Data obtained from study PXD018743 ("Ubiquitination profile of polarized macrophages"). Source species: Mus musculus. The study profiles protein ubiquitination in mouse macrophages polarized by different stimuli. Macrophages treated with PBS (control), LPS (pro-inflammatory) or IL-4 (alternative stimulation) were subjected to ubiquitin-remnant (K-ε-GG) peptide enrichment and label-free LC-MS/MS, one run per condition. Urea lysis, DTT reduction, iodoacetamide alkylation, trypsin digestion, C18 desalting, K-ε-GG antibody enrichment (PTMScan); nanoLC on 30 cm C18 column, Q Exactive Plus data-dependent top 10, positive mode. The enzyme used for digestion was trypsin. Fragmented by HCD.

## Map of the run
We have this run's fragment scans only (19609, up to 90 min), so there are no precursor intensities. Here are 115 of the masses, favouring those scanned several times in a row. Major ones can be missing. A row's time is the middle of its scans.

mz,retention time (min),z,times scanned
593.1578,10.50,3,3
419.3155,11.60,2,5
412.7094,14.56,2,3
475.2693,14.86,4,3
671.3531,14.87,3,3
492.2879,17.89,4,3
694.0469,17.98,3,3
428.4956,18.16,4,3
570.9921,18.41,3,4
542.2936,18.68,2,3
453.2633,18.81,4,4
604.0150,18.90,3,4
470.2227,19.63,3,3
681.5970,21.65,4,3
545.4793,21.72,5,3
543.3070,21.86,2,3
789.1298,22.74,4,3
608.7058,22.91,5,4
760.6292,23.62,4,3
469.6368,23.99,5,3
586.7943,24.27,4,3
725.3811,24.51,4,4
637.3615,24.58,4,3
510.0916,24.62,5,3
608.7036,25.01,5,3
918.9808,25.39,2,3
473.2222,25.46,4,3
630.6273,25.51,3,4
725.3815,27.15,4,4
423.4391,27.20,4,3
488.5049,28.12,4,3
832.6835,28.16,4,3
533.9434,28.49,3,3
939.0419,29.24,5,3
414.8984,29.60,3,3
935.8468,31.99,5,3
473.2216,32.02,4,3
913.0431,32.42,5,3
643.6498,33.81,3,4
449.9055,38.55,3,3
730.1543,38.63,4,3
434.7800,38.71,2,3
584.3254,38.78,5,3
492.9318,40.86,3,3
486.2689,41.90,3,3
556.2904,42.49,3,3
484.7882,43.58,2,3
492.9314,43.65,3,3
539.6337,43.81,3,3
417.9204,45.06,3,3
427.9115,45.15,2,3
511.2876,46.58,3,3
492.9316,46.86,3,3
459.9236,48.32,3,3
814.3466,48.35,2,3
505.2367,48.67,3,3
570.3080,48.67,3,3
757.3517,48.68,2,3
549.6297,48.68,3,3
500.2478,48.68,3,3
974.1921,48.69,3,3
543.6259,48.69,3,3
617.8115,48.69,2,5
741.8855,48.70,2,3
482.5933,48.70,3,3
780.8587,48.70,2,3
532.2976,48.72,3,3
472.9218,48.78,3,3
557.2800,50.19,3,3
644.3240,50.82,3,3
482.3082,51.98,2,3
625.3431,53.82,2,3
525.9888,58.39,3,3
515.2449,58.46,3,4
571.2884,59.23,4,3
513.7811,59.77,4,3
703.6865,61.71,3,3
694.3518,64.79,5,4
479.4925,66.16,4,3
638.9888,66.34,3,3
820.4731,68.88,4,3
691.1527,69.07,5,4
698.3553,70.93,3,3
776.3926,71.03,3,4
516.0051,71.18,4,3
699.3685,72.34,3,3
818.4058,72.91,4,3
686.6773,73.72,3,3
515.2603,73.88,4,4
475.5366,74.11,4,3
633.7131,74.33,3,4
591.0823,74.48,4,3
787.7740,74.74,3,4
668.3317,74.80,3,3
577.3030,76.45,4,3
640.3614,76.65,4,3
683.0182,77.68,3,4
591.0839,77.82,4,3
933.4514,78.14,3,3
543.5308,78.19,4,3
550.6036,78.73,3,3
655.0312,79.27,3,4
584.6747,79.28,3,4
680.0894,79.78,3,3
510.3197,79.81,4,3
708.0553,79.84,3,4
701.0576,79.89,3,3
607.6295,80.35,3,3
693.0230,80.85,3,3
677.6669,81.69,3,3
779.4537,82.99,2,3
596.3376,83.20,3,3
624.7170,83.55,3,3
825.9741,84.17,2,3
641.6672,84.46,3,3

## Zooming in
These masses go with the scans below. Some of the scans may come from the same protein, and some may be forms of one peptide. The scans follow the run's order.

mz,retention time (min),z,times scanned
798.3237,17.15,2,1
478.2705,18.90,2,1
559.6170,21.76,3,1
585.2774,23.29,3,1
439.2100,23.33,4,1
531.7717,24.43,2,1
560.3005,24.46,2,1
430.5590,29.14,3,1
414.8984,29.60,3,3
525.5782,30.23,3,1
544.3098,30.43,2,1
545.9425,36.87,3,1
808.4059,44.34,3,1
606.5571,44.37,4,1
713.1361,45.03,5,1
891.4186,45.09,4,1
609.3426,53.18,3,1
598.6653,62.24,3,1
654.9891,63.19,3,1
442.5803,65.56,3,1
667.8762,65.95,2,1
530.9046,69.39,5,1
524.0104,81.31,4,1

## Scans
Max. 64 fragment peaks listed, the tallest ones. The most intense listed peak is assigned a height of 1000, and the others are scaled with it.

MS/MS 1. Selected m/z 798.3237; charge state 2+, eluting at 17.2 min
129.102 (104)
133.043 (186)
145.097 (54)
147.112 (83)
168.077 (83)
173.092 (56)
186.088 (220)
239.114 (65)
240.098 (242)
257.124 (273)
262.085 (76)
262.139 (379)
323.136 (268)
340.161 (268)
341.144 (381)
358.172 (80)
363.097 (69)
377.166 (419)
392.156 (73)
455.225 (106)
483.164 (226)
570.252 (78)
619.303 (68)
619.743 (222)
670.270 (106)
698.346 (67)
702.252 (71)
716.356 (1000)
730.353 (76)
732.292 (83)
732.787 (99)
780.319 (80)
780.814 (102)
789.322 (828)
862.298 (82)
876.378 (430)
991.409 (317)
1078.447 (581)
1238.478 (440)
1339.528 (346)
Candidate: QGATC(+57.02)SDC(+57.02)PK(+114.04)DDK (99%)
Source protein: Glioma pathogenesis-related protein 1 (Glipr1, Q9CWG1)
Fragment matches: y1 (147.112); y2 (262.139); y3 (377.166); y4 (619.303); y5 (716.356); y6 (876.378); y7 (991.409); y8 (1078.447); y9 (1238.478); y9++ (619.743); y10 (1339.528); y10++ (670.270); b2 (186.088); b3 (257.124); b4 (358.172); y1-H2O (129.102); y5-H2O (698.346); b2-H2O (168.077); b3-H2O (239.114); b3-NH3 (240.098); b4-H2O (340.161); b4-NH3 (341.144); b7-H2O (702.252); p-H2O++ (789.322); AT-CO internal (145.097); AT internal (173.092); TC(+57.02) internal (262.085); C(+57.02)SD internal (363.097); PK(+114.04)D internal (455.225); PK(+114.04)DD internal (570.252); immonium C(cam) (133.043)

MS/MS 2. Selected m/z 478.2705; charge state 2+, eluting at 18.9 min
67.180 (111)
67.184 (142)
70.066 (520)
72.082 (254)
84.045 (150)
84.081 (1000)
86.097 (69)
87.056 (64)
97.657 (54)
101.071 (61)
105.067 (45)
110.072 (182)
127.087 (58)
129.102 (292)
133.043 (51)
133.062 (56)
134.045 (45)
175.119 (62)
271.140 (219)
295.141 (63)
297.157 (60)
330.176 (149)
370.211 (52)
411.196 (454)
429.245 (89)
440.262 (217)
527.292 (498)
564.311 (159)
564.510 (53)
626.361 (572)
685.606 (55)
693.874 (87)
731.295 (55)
Candidate: SK(+114.04)VSPPAR (99%)
Source protein: Glioma pathogenesis-related protein 1 (Glipr1, Q9CWG1)
Fragment matches: y1 (175.119); y4 (440.262); y5 (527.292); y6 (626.361); b2 (330.176); b3 (429.245); immonium P (70.066); immonium V (72.082)

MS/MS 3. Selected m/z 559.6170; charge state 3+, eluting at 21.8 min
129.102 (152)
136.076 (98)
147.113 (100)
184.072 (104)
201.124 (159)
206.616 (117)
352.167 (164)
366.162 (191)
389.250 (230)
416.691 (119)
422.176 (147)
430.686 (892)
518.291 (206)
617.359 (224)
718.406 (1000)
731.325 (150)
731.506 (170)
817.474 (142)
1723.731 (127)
Candidate: NNHIDHEVTVEK(+114.04)K (98%)
Source protein: Midasin (Mdn1, A2ANY6)
Fragment matches: y1 (147.113); y2 (389.250); y3 (518.291); y4 (617.359); y5 (718.406); y6 (817.474); b6 (731.325); b6++ (366.162); b7++ (430.686); y1-H2O (129.102); b7-NH3++ (422.176); VT internal (201.124)

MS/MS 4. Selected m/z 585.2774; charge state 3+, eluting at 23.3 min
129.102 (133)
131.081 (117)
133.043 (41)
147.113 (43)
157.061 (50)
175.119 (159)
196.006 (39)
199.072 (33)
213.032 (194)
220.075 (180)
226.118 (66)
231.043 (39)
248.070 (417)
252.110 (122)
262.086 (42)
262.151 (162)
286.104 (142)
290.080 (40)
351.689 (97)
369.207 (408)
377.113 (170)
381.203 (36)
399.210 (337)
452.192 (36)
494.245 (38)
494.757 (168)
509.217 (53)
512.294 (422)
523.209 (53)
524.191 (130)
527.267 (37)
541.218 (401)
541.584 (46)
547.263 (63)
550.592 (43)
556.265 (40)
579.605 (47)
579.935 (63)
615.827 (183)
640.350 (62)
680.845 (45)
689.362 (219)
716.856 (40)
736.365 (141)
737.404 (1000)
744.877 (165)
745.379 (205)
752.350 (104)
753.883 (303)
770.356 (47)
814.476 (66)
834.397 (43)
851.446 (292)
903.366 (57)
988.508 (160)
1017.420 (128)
Candidate: SC(+57.02)EFK(+114.04)HNPQLHSR (99%)
Source protein: Glioma pathogenesis-related protein 1 (Glipr1, Q9CWG1)
Fragment matches: y1 (175.119); y2 (262.151); y3 (399.210); y4 (512.294); y5 (640.350); y6 (737.404); y6++ (369.207); y7 (851.446); y8 (988.508); y8++ (494.757); y9++ (615.827); y10++ (689.362); y11++ (753.883); y12+++ (556.265); b2 (248.070); b3 (377.113); b6++ (452.192); b7 (1017.420); b7++ (509.217); y3-H2O (381.203); y10-NH3++ (680.845); y11-H2O++ (744.877); a2 (220.075); p-NH3+++ (579.605); PQ internal (226.118); HN internal (252.110); C(+57.02)E-CO internal (262.086); C(+57.02)E internal (290.080); K(+114.04)HN internal (494.245); immonium C(cam) (133.043); p-NH3+++ iso1 (579.935); y11-H2O++ iso1 (745.379)

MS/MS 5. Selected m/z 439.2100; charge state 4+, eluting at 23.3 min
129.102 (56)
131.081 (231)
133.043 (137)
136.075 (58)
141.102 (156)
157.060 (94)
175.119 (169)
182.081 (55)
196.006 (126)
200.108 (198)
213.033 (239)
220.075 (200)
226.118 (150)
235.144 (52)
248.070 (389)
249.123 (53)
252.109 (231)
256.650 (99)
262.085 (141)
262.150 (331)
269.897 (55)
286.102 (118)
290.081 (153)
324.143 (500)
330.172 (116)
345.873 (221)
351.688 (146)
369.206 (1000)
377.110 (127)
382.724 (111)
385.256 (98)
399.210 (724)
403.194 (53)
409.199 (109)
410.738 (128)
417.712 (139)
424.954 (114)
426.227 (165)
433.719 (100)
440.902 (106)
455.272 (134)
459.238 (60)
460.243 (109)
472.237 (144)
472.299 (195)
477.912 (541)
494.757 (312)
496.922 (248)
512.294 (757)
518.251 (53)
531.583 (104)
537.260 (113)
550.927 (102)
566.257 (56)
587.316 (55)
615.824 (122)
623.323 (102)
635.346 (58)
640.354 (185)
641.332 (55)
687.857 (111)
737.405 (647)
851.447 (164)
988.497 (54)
The same neutral mass as scan 4, at another charge and at about the same time. Shared peaks include that scan's y4, y5, y6, y6++, y7, y8, y8++ and y9++.
Candidate: SC(+57.02)EFK(+114.04)HNPQLHSR (99%)
Source protein: Glioma pathogenesis-related protein 1 (Glipr1, Q9CWG1)
Fragment matches: y1 (175.119); y2 (262.150); y3 (399.210); y3++ (200.108); y4 (512.294); y4++ (256.650); y5 (640.354); y6 (737.405); y6++ (369.206); y7 (851.447); y7++ (426.227); y8 (988.497); y8++ (494.757); y8+++ (330.172); y9++ (615.824); b2 (248.070); b3 (377.110); y5-NH3 (623.323); y7-NH3++ (417.712); a2 (220.075); PQ internal (226.118); HN internal (252.109); C(+57.02)E-CO internal (262.085); C(+57.02)E internal (290.081); immonium C(cam) (133.043)

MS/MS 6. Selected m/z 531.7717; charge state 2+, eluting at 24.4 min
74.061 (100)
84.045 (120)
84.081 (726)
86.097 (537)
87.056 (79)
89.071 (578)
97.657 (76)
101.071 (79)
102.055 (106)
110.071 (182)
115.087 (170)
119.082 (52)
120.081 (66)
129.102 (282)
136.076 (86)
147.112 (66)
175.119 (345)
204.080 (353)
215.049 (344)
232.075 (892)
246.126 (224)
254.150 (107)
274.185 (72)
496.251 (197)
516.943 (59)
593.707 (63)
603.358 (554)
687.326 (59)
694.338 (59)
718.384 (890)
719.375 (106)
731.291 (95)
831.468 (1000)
Candidate: AC(+57.02)LDSK(+114.04)VR (99%)
Source protein: BRCA1-associated RING domain protein 1 (Bard1, O70445)
Fragment matches: y1 (175.119); y2 (274.185); y4 (603.358); y5 (718.384); y6 (831.468); y7++ (496.251); b2 (232.075); a2 (204.080); immonium L/I (86.097)

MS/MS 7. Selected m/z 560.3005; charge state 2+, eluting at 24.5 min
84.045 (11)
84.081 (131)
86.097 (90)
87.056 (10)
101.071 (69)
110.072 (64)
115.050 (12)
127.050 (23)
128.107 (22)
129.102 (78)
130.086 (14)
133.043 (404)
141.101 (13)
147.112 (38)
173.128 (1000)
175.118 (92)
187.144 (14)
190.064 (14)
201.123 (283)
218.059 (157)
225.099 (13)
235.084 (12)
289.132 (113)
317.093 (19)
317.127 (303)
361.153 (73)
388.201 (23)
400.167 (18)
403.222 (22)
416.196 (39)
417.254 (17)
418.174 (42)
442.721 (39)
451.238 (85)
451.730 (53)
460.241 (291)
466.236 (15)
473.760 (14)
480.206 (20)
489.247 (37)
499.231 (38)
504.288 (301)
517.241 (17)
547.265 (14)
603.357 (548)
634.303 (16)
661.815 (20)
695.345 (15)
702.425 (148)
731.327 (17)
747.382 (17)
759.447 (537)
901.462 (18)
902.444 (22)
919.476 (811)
Candidate: TVC(+57.02)GVVSK(+114.04)R (99%)
Source protein: Hexokinase-1 (Hk1, P17710)
Fragment matches: y1 (175.118); y2 (417.254); y3 (504.288); y4 (603.357); y5 (702.425); y6 (759.447); y7 (919.476); y7++ (460.241); b2 (201.123); b3 (361.153); b4 (418.174); b5 (517.241); y7-H2O (901.462); y7-NH3 (902.444); y7-H2O++ (451.238); y7-NH3++ (451.730); b4-H2O (400.167); b5-H2O (499.231); a2 (173.128); a5 (489.247); C(+57.02)G-CO internal (190.064); C(+57.02)G internal (218.059); VC(+57.02)G internal (317.127); VC(+57.02)GV internal (416.196); immonium C(cam) (133.043)

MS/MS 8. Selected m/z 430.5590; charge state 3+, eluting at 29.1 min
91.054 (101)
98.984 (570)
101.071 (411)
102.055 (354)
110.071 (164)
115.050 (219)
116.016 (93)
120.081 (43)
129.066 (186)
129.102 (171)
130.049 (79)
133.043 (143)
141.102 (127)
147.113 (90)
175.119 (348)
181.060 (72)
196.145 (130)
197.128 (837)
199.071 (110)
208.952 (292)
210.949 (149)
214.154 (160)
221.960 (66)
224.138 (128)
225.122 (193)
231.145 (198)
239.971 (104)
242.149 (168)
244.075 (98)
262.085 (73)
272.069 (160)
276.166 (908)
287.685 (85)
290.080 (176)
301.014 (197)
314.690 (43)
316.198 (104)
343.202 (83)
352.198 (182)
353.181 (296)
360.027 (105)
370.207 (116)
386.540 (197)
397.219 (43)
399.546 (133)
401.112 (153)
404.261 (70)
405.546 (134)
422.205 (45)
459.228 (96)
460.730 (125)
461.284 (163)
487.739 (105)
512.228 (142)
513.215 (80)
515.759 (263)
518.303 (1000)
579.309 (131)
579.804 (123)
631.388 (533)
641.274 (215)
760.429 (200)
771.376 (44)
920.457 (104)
Candidate: QLQC(+57.02)ELK(+114.04)TR (99%)
Source protein: Midasin (Mdn1, A2ANY6)
Fragment matches: y1 (175.119); y2 (276.166); y3 (518.303); y4 (631.388); y4++ (316.198); y5 (760.429); y6 (920.457); y6++ (460.730); b2 (242.149); b3 (370.207); y7-H2O++ (515.759); b2-H2O (224.138); b2-NH3 (225.122); b3-H2O (352.198); b3-NH3 (353.181); b4-H2O (512.228); b4-NH3 (513.215); b5-H2O (641.274); a1 (101.071); a2 (214.154); C(+57.02)E-CO internal (262.085); C(+57.02)E-H2O internal (272.069); C(+57.02)E internal (290.080); immonium E (102.055); immonium C(cam) (133.043)

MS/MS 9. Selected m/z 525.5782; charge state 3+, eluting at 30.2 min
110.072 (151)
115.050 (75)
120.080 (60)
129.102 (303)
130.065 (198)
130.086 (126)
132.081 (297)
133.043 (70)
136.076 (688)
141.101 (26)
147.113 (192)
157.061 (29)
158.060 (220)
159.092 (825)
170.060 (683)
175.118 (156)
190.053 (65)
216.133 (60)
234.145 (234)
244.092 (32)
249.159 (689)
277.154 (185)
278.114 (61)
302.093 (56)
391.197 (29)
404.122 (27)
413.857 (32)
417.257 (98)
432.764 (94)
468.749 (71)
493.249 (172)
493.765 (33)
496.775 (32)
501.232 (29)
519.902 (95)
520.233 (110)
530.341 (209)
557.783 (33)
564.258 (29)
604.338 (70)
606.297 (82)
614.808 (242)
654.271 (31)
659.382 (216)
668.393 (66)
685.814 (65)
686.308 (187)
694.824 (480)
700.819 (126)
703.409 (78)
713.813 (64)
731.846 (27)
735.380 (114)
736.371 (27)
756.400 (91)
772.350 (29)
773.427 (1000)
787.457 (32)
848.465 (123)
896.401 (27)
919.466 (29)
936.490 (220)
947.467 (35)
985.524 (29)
Candidate: WC(+57.02)NEHLK(+114.04)C(+57.02)VSK (99%)
Source protein: Filamin-A (Flna, Q8BTM8)
Fragment matches: y1 (147.113); y2 (234.145); y5 (735.380); y6 (848.465); y7 (985.524); y8++ (557.783); y9++ (614.808); y10++ (694.824); y1-H2O (129.102); y1-NH3 (130.086); y2-H2O (216.133); y9-NH3++ (606.297); y10-H2O++ (685.814); y10-NH3++ (686.308); p-NH3+++ (519.902); C(+57.02)NE internal (404.122); immonium H (110.072); immonium C(cam) (133.043); immonium W (159.092); p-NH3+++ iso1 (520.233)

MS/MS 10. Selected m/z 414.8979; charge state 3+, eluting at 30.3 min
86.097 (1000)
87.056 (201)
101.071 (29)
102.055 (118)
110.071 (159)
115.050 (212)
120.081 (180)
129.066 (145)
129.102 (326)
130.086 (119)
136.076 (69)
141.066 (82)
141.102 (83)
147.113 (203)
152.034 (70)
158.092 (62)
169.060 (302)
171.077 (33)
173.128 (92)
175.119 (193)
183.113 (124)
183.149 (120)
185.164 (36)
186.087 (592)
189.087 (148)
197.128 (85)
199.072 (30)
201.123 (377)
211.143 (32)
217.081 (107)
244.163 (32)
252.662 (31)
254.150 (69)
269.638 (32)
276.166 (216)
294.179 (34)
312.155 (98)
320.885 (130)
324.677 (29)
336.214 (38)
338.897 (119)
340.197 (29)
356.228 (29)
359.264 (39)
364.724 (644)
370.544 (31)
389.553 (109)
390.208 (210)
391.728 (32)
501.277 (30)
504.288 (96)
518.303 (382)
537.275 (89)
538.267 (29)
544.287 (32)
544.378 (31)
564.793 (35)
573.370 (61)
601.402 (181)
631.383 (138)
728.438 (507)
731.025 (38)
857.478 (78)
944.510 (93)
Candidate: GQISEPLK(+114.04)TR (99%)
Source protein: Hexokinase-1 (Hk1, P17710)
Fragment matches: y1 (175.119); y2 (276.166); y3 (518.303); y4 (631.383); y5 (728.438); y5++ (364.724); y6 (857.478); y7 (944.510); b2 (186.087); y3-NH3 (501.277); b2-NH3 (169.060); a2 (158.092); IS-CO internal (173.128); IS-H2O internal (183.113); PL-CO internal (183.149); SE-CO internal (189.087); SE-H2O internal (199.072); IS internal (201.123); PL internal (211.143); SE internal (217.081); LK(+114.04) internal (356.228); immonium L/I (86.097); immonium Q (101.071); immonium E (102.055)

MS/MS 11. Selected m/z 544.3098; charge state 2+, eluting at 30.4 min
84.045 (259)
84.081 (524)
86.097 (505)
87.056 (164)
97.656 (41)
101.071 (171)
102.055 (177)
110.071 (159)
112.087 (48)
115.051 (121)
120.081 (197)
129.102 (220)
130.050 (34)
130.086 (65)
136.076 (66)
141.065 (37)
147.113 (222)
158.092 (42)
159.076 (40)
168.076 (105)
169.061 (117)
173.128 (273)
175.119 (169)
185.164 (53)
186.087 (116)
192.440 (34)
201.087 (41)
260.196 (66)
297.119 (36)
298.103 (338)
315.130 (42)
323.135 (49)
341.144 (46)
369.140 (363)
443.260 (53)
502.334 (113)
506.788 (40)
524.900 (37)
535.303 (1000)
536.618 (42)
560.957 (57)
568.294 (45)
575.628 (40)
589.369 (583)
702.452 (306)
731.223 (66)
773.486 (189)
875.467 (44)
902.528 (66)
Candidate: QGEALSK(+114.04)LK (99%)
Source protein: Phosphatidylinositol 4,5-bisphosphate 3-kinase catalytic subunit delta isoform (Pik3cd, O35904)
Fragment matches: y1 (147.113); y2 (260.196); y3 (502.334); y4 (589.369); y5 (702.452); y6 (773.486); y7 (902.528); b2 (186.087); b3 (315.130); y1-H2O (129.102); y1-NH3 (130.086); y7-NH3++ (443.260); b2-H2O (168.076); b2-NH3 (169.061); b3-H2O (297.119); b3-NH3 (298.103); b4-NH3 (369.140); a1 (101.071); a2 (158.092); p-H2O++ (535.303); EA internal (201.087); immonium E-H2O (84.045); immonium K-NH3 (84.081); immonium L/I (86.097); immonium E (102.055)

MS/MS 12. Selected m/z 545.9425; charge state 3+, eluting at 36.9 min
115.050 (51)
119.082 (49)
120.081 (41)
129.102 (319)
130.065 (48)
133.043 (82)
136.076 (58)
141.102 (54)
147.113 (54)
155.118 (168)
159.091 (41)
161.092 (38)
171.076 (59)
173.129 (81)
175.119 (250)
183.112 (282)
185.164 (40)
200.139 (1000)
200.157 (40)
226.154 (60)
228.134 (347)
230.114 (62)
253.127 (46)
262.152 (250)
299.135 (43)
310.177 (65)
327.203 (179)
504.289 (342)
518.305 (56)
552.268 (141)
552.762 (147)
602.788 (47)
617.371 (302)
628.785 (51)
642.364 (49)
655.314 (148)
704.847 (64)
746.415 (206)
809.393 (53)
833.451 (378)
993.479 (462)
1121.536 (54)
Candidate: NLVSTQC(+57.02)SELK(+114.04)SR (99%)
Source protein: Midasin (Mdn1, A2ANY6)
Fragment matches: y1 (175.119); y2 (262.152); y3 (504.289); y4 (617.371); y5 (746.415); y6 (833.451); y7 (993.479); y8 (1121.536); y10++ (655.314); y11++ (704.847); b2 (228.134); b3 (327.203); y8-H2O++ (552.268); y8-NH3++ (552.762); y9-H2O++ (602.788); b3-NH3 (310.177); a2 (200.139); TQ internal (230.114); immonium C(cam) (133.043)

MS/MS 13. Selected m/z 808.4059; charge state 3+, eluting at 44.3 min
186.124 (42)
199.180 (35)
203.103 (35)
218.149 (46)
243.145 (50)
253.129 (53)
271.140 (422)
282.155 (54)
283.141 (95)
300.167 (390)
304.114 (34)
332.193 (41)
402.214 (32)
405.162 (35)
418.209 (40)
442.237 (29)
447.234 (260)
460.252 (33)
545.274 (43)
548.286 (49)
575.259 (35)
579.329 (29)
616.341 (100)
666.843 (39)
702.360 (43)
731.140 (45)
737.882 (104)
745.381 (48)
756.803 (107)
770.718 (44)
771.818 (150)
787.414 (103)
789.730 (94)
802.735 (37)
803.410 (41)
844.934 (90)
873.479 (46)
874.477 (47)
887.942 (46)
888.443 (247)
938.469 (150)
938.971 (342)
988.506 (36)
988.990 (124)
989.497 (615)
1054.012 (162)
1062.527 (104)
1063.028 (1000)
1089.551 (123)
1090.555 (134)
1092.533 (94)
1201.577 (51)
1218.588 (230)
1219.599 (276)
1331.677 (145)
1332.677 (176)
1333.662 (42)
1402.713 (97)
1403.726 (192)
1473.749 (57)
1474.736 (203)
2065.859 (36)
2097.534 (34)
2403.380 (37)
Candidate: GK(+114.04)FTTSDVAAIETDKEGVQNAK (99%)
Source protein: Hexokinase-1 (Hk1, P17710)
Fragment matches: y2 (218.149); y3 (332.193); y4 (460.252); y6 (616.341); y7 (745.381); y8 (873.479); y9 (988.506); y10 (1089.551); y10++ (545.274); y11 (1218.588); y12 (1331.677); y13 (1402.713); y14 (1473.749); y17++ (887.942); y18++ (938.469); y19++ (988.990); y20++ (1062.527); b2 (300.167); b3 (447.234); b4 (548.286); b10 (1092.533); y4-H2O (442.237); y11-NH3 (1201.577); y20-NH3++ (1054.012); b2-H2O (282.155); b2-NH3 (283.141); p-NH3+++ (802.735); TSD internal (304.114); TTSD internal (405.162); y8 iso1 (874.477); y10 iso1 (1090.555); y11 iso1 (1219.599); y12 iso1 (1332.677)

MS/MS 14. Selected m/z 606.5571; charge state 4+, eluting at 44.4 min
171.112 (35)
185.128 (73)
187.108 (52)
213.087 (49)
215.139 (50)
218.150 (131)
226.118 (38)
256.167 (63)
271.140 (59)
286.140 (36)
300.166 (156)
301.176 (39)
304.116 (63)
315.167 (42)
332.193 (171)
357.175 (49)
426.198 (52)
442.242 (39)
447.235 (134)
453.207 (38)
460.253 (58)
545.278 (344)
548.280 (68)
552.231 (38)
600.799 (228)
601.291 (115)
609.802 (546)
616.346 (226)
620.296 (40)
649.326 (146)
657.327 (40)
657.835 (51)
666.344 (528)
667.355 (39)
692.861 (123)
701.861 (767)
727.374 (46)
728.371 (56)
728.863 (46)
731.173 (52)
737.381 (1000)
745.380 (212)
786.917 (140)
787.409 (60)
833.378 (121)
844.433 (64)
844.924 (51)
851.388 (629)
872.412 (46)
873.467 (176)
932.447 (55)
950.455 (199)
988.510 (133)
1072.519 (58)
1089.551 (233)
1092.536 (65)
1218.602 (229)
The same neutral mass as scan 13, in a different charge state and at about the same time. Shared peaks include that scan's y4, y6, y7, y8, y9, y10, y10++ and y11.
Candidate: GK(+114.04)FTTSDVAAIETDKEGVQNAK (99%)
Source protein: Hexokinase-1 (Hk1, P17710)
Fragment matches: y2 (218.150); y3 (332.193); y4 (460.253); y6 (616.346); y7 (745.380); y8 (873.467); y9 (988.510); y10 (1089.551); y10++ (545.278); y11 (1218.602); y11++ (609.802); y12++ (666.344); y13++ (701.861); y14++ (737.381); y15++ (786.917); y16++ (844.433); b2 (300.166); b3 (447.235); b4 (548.280); b5 (649.326); b7 (851.388); b7++ (426.198); b8 (950.455); b10 (1092.536); y3-NH3 (315.167); y4-H2O (442.242); y7-H2O (727.374); y10-NH3 (1072.519); y11-H2O++ (600.799); y11-NH3++ (601.291); y12-H2O++ (657.327); y12-NH3++ (657.835); y13-H2O++ (692.861); y14-NH3++ (728.863); b7-H2O (833.378); b8-H2O (932.447); VA internal (171.112); AI internal (185.128); AAI internal (256.167); DVA internal (286.140); TSD internal (304.116); DVAA internal (357.175)

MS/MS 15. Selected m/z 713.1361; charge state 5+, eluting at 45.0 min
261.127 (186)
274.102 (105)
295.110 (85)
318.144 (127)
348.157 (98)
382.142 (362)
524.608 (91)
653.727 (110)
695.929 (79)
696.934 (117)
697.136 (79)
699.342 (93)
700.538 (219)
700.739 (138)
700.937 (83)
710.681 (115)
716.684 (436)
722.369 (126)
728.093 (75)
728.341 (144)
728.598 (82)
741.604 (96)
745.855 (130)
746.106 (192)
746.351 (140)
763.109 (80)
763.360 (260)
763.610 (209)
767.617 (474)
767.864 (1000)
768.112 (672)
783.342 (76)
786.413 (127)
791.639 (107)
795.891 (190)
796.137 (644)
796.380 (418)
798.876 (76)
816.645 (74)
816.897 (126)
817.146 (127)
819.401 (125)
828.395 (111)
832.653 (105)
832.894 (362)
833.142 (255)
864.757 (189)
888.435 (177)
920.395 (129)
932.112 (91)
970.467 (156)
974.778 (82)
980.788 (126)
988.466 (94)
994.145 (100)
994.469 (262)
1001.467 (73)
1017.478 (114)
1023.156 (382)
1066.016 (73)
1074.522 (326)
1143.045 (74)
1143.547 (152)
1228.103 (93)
Candidate: SFM(+15.99)ISADMAHAVHPNYSDKHEENHRPLFHK (90%)
Source protein: Aspartyl aminopeptidase (Dnpep, Q9Z2W0)
Fragment matches: y11++ (722.369); y12++ (786.413); y12+++ (524.608); y17++ (1074.522); y17+++ (716.684); y18++ (1143.045); y20++ (1228.103); y21+++ (864.757); y22+++ (888.435); y23+++ (932.112); y24+++ (970.467); y25+++ (994.145); y26+++ (1023.156); b3 (382.142); y16-NH3++ (1017.478); y17-NH3++ (1066.016); b3-CH4SO (318.144); SAD internal (274.102); M(+15.99)IS internal (348.157); y18++ iso1 (1143.547)

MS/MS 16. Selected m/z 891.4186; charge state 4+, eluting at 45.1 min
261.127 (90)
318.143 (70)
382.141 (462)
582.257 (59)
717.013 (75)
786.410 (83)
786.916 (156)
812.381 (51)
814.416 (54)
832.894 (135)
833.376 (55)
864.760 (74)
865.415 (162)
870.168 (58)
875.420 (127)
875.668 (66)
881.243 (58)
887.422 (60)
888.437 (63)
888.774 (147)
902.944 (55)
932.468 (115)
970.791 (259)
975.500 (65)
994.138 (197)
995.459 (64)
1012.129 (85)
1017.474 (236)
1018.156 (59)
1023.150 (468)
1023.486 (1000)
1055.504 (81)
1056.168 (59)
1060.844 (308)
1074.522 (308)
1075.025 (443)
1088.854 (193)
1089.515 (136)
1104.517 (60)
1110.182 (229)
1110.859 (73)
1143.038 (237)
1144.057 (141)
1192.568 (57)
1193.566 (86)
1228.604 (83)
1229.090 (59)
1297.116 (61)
Candidate: SFM(+15.99)ISADMAHAVHPNYSDKHEENHRPLFHK at M+1 (85%); alternatively something unlisted (15%)
Source protein: Aspartyl aminopeptidase (Dnpep, Q9Z2W0)
Fragment matches: y12++ (786.410); y17++ (1074.522); y18++ (1143.038); y19++ (1192.568); y21+++ (864.760); y22+++ (888.437); y25+++ (994.138); y26+++ (1023.150); y27+++ (1060.844); b3 (382.141); b5 (582.257); y16-NH3++ (1017.474); b3-CH4SO (318.143); y12++ iso1 (786.916); y22+++ iso1 (888.774); y26+++ iso1 (1023.486); y17++ iso1 (1075.025)

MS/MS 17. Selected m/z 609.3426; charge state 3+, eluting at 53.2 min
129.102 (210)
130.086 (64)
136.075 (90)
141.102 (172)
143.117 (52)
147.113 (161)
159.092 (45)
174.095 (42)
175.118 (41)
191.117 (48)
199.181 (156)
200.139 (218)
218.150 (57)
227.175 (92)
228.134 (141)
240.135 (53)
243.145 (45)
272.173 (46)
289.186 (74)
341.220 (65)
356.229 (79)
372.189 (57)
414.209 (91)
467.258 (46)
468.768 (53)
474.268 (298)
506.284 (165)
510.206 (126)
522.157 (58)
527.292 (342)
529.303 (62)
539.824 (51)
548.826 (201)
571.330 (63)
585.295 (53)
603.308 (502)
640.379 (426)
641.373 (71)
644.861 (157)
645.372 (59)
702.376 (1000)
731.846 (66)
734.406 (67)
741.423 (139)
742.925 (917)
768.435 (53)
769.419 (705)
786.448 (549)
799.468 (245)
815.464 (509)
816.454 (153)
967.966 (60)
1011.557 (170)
Candidate: RQELLEK(+114.04)IVEGQAAK (99%)
Source protein: tRNA-splicing endonuclease subunit Sen34 (Tsen34, Q8BMZ5)
Fragment matches: y1 (147.113); y2 (218.150); y3 (289.186); y5 (474.268); y6 (603.308); y7 (702.376); y8 (815.464); y9++ (529.303); b3 (414.209); b4 (527.292); b5 (640.379); b6 (769.419); b7 (1011.557); b7++ (506.284); y1-H2O (129.102); y1-NH3 (130.086); y2-H2O (200.139); y6-H2O (585.295); a6 (741.423); LL-CO internal (199.181); LL internal (227.175); K(+114.04)I internal (356.229); EK(+114.04) internal (372.189)

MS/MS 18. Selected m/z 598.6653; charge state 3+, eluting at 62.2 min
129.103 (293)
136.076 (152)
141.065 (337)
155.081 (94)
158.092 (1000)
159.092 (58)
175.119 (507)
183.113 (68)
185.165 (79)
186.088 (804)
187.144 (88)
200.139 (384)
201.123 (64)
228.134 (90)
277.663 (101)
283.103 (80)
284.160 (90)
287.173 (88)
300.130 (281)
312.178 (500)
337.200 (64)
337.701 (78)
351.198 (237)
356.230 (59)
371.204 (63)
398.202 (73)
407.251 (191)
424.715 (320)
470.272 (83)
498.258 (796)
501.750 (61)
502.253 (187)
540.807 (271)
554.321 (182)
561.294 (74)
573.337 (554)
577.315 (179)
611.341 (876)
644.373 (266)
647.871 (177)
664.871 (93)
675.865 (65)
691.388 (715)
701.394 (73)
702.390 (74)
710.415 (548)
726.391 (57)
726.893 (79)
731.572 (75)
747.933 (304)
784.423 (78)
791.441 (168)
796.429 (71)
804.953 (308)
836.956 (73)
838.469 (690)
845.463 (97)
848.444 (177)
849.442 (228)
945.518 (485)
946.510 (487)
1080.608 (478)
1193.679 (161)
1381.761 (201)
Candidate: NANLSTIK(+114.04)QVLWHR (99%)
Source protein: Phosphatidylinositol 4,5-bisphosphate 3-kinase catalytic subunit delta isoform (Pik3cd, O35904)
Fragment matches: y1 (175.119); y2 (312.178); y3 (498.258); y4 (611.341); y5 (710.415); y6 (838.469); y7 (1080.608); y7++ (540.807); y9++ (647.871); y10 (1381.761); y10++ (691.388); y11++ (747.933); y12++ (804.953); b2 (186.088); b3 (300.130); b3-NH3 (283.103); a2 (158.092); LS-H2O internal (183.113); NL-CO internal (200.139); LS internal (201.123); NL internal (228.134); IK(+114.04) internal (356.230); K(+114.04)Q internal (371.204); K(+114.04)QV internal (470.272); immonium W (159.092)

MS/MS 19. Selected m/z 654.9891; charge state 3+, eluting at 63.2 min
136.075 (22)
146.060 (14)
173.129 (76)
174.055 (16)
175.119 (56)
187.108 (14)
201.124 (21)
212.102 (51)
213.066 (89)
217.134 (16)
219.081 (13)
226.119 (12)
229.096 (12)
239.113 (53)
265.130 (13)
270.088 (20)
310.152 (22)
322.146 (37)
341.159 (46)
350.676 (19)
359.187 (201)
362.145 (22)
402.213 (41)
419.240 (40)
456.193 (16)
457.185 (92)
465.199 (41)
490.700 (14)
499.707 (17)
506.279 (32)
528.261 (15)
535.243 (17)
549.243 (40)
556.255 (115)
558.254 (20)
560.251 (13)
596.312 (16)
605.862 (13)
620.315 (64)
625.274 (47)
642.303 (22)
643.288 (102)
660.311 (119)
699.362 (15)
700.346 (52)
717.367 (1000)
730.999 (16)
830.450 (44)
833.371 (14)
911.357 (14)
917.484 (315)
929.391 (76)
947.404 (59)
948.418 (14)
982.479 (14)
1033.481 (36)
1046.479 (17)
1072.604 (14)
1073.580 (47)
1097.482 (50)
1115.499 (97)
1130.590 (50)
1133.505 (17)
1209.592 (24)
Candidate: HTAM(+15.99)VSW(+3.99)GGVSIPNSPFR (90%)
Source protein: Filamin-A (Flna, Q8BTM8)
Fragment matches: y1 (175.119); y3 (419.240); y4 (506.279); y5 (620.315); y6 (717.367); y6++ (359.187); y7 (830.450); y8 (917.484); y10 (1073.580); y11 (1130.590); b2 (239.113); b3 (310.152); b4 (457.185); b4++ (229.096); b5 (556.255); b6 (643.288); b6++ (322.146); b7 (833.371); b9 (947.404); b10 (1046.479); b11 (1133.505); y3-NH3 (402.213); y6-H2O (699.362); y6-NH3 (700.346); y6-NH3++ (350.676); b6-H2O (625.274); b9-H2O (929.391); b9-H2O++ (465.199); b10-CH4SO (982.479); b11-H2O (1115.499); b11-H2O++ (558.254); a5 (528.261); SI-CO internal (173.129); VS internal (187.108); SI internal (201.124); PN internal (212.102); AM(+15.99) internal (219.081)

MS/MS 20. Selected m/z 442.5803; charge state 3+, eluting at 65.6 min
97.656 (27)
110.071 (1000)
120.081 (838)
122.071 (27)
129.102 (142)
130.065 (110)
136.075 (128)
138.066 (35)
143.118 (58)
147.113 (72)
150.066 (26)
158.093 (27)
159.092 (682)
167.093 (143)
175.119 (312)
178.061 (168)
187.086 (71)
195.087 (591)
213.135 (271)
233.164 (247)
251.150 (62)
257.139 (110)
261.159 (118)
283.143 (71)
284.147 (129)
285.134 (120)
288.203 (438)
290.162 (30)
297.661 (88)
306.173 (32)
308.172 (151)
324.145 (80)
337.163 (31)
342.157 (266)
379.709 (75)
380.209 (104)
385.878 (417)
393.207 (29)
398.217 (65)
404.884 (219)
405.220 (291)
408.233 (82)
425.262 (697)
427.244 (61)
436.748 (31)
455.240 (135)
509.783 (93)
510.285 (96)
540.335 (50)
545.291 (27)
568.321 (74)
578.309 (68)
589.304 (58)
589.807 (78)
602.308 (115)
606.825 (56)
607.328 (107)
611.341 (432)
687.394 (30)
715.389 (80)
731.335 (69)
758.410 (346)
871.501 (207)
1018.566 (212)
Candidate: IGHFLFWHLR (99%)
Source protein: Phosphatidylinositol 4,5-bisphosphate 3-kinase catalytic subunit delta isoform (Pik3cd, O35904)
Fragment matches: y1 (175.119); y2 (288.203); y3 (425.262); y3++ (213.135); y4 (611.341); y4++ (306.173); y5 (758.410); y5++ (379.709); y6 (871.501); y7 (1018.566); y7++ (509.783); y8++ (578.309); y8+++ (385.878); y9++ (606.825); y9+++ (404.884); b3 (308.172); b4 (455.240); b5 (568.321); b6 (715.389); y1-NH3 (158.093); y3-NH3 (408.233); y4-NH3++ (297.661); b3-H2O (290.162); a2 (143.118); a4 (427.244); a6 (687.394); GH-CO internal (167.093); GH internal (195.087); FL-CO internal (233.164); HL internal (251.150); HF-CO internal (257.139); FL internal (261.159); HF internal (285.134); WH internal (324.145); GHF internal (342.157); HFL internal (398.217); immonium H (110.071); immonium F (120.081); immonium W (159.092); y9+++ iso1 (405.220); y7++ iso1 (510.285)

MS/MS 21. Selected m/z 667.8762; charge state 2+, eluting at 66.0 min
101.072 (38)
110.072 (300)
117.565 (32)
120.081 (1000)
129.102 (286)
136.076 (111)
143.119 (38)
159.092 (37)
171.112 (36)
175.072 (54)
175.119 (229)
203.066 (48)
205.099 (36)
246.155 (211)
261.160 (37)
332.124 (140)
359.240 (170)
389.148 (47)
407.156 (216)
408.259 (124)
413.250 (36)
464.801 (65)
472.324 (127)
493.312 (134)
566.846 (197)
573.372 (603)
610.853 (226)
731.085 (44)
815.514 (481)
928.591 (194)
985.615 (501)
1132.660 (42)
Candidate: DSFGLK(+114.04)TLLAR (99%)
Source protein: Lysosomal thioesterase PPT2 (Ppt2, O35448)
Fragment matches: y1 (175.119); y2 (246.155); y3 (359.240); y4 (472.324); y5 (573.372); y6 (815.514); y6++ (408.259); y7 (928.591); y7++ (464.801); y8 (985.615); y8++ (493.312); y9++ (566.846); b2 (203.066); b4 (407.156); b3-H2O (332.124); b4-H2O (389.148); a2 (175.072); GL-CO internal (143.119); GL internal (171.112); FG internal (205.099); GLK(+114.04) internal (413.250); immonium F (120.081)

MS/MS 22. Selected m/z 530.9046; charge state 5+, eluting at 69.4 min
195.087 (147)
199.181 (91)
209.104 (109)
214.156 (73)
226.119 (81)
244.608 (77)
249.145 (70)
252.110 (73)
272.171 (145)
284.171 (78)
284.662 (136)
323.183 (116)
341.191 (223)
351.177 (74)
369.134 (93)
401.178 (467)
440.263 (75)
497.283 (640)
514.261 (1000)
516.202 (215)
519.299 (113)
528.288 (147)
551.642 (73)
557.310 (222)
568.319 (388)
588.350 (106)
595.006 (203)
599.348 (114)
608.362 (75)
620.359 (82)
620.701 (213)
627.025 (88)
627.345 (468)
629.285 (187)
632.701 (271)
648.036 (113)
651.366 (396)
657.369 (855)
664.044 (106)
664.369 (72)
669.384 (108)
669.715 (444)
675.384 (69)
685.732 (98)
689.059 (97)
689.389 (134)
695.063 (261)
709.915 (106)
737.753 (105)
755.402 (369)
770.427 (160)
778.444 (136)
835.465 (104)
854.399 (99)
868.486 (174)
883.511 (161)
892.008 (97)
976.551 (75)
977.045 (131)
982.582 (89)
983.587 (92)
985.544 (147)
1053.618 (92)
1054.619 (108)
Candidate: REDLIQIINHNLRPGLSLAGVGHK (99%)
Source protein: Midasin (Mdn1, A2ANY6)
Fragment matches: y2 (284.171); y3 (341.191); y4 (440.263); y5 (497.283); y5++ (249.145); y6 (568.319); y6++ (284.662); y14++ (709.915); y15++ (778.444); y15+++ (519.299); y16++ (835.465); y16+++ (557.310); y17++ (892.008); y17+++ (595.006); y18+++ (632.701); y19+++ (675.384); b3 (401.178); b4 (514.261); b5 (627.345); b6 (755.402); b7 (868.486); b17++ (985.544); b17+++ (657.369); b18+++ (695.063); b20+++ (737.753); y3-H2O (323.183); b17-H2O++ (976.551); a5 (599.348); GH internal (195.087); NH internal (252.110); GVGH internal (351.177); b17-H2O++ iso1 (977.045)

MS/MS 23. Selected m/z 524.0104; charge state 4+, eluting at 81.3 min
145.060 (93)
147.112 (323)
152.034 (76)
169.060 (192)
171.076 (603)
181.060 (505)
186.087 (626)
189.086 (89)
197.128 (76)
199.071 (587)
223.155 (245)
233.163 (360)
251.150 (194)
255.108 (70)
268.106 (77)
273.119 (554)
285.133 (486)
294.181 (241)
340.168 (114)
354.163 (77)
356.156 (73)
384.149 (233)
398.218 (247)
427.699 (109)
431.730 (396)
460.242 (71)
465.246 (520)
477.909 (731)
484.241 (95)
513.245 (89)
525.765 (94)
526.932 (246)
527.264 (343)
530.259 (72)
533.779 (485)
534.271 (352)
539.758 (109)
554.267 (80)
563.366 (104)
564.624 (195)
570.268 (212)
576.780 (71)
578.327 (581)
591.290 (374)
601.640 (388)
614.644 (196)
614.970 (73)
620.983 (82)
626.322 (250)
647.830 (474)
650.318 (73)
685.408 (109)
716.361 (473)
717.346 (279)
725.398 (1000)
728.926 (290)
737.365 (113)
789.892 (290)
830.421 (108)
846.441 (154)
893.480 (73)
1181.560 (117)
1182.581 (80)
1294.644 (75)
Candidate: ESGQLFHIDFGHFLGNFK (99%)
Source protein: Phosphatidylinositol 4,5-bisphosphate 3-kinase catalytic subunit delta isoform (Pik3cd, O35904)
Fragment matches: y1 (147.112); y2 (294.181); y4 (465.246); y5 (578.327); y6 (725.398); y7++ (431.730); y8++ (460.242); y9++ (533.779); y10 (1181.560); y10++ (591.290); y11 (1294.644); y11++ (647.830); y12++ (716.361); y12+++ (477.909); y13++ (789.892); y13+++ (526.932); y14++ (846.441); y14+++ (564.624); y16+++ (626.322); b2-H2O (199.071); b4-H2O (384.149); a2 (189.086); SG internal (145.060); GQ internal (186.087); HI-CO internal (223.155); HI internal (251.150); SGQ-H2O internal (255.108); SGQ internal (273.119); FH internal (285.133); LFH internal (398.218); FHID internal (513.245); y13+++ iso1 (527.264)

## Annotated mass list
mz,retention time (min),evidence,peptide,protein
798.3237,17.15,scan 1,QGATC(+57.02)SDC(+57.02)PK(+114.04)DDK,Glipr1
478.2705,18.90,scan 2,SK(+114.04)VSPPAR,Glipr1
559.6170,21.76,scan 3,NNHIDHEVTVEK(+114.04)K,Mdn1
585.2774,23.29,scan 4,SC(+57.02)EFK(+114.04)HNPQLHSR,Glipr1
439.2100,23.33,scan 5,SC(+57.02)EFK(+114.04)HNPQLHSR,Glipr1
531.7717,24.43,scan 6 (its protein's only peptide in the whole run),AC(+57.02)LDSK(+114.04)VR,Bard1 (rests on one peptide)
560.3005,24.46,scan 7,TVC(+57.02)GVVSK(+114.04)R,Hk1
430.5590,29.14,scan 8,QLQC(+57.02)ELK(+114.04)TR,Mdn1
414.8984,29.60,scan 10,GQISEPLK(+114.04)TR,Hk1
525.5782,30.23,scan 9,WC(+57.02)NEHLK(+114.04)C(+57.02)VSK,Flna
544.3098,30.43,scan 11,QGEALSK(+114.04)LK,Pik3cd
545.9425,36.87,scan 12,NLVSTQC(+57.02)SELK(+114.04)SR,Mdn1
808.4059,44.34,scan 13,GK(+114.04)FTTSDVAAIETDKEGVQNAK,Hk1
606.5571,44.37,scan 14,GK(+114.04)FTTSDVAAIETDKEGVQNAK,Hk1
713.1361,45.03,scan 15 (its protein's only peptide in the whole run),SFM(+15.99)ISADMAHAVHPNYSDKHEENHRPLFHK,Dnpep (rests on one peptide)
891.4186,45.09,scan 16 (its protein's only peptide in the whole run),SFM(+15.99)ISADMAHAVHPNYSDKHEENHRPLFHK at M+1,Dnpep (rests on one peptide)
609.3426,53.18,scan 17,RQELLEK(+114.04)IVEGQAAK,Tsen34
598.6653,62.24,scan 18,NANLSTIK(+114.04)QVLWHR,Pik3cd
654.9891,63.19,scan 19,HTAM(+15.99)VSW(+3.99)GGVSIPNSPFR,Flna
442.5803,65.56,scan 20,IGHFLFWHLR,Pik3cd
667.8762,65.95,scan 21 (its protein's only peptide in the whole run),DSFGLK(+114.04)TLLAR,Ppt2 (rests on one peptide)
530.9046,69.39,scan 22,REDLIQIINHNLRPGLSLAGVGHK,Mdn1
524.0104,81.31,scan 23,ESGQLFHIDFGHFLGNFK,Pik3cd

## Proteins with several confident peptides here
- Scans 1, 2, 4 and 5: 3 peptides of Glioma pathogenesis-related protein 1 (Glipr1, Q9CWG1). These scans cover residues 46-53, 74-86 and 177-189 of its 255 residues.
- Scans 3, 8, 12 and 22: 4 peptides of Midasin (Mdn1, A2ANY6). These scans cover residues 1546-1569, 1919-1931, 2879-2891 and 3252-3260 of its 5589 residues.
- Scans 7, 10, 13 and 14: 3 peptides of Hexokinase-1 (Hk1, P17710). These scans cover residues 388-409, 826-835 and 877-885 of its 974 residues.
- Scans 9 and 19: 2 peptides of Filamin-A (Flna, Q8BTM8). These scans cover residues 52-62 and 743-760 of its 2647 residues.
- Scans 11, 18, 20 and 23: 4 peptides of Phosphatidylinositol 4,5-bisphosphate 3-kinase catalytic subunit delta isoform (Pik3cd, O35904). These scans cover residues 39-52, 642-651, 684-692 and 902-919 of its 1043 residues.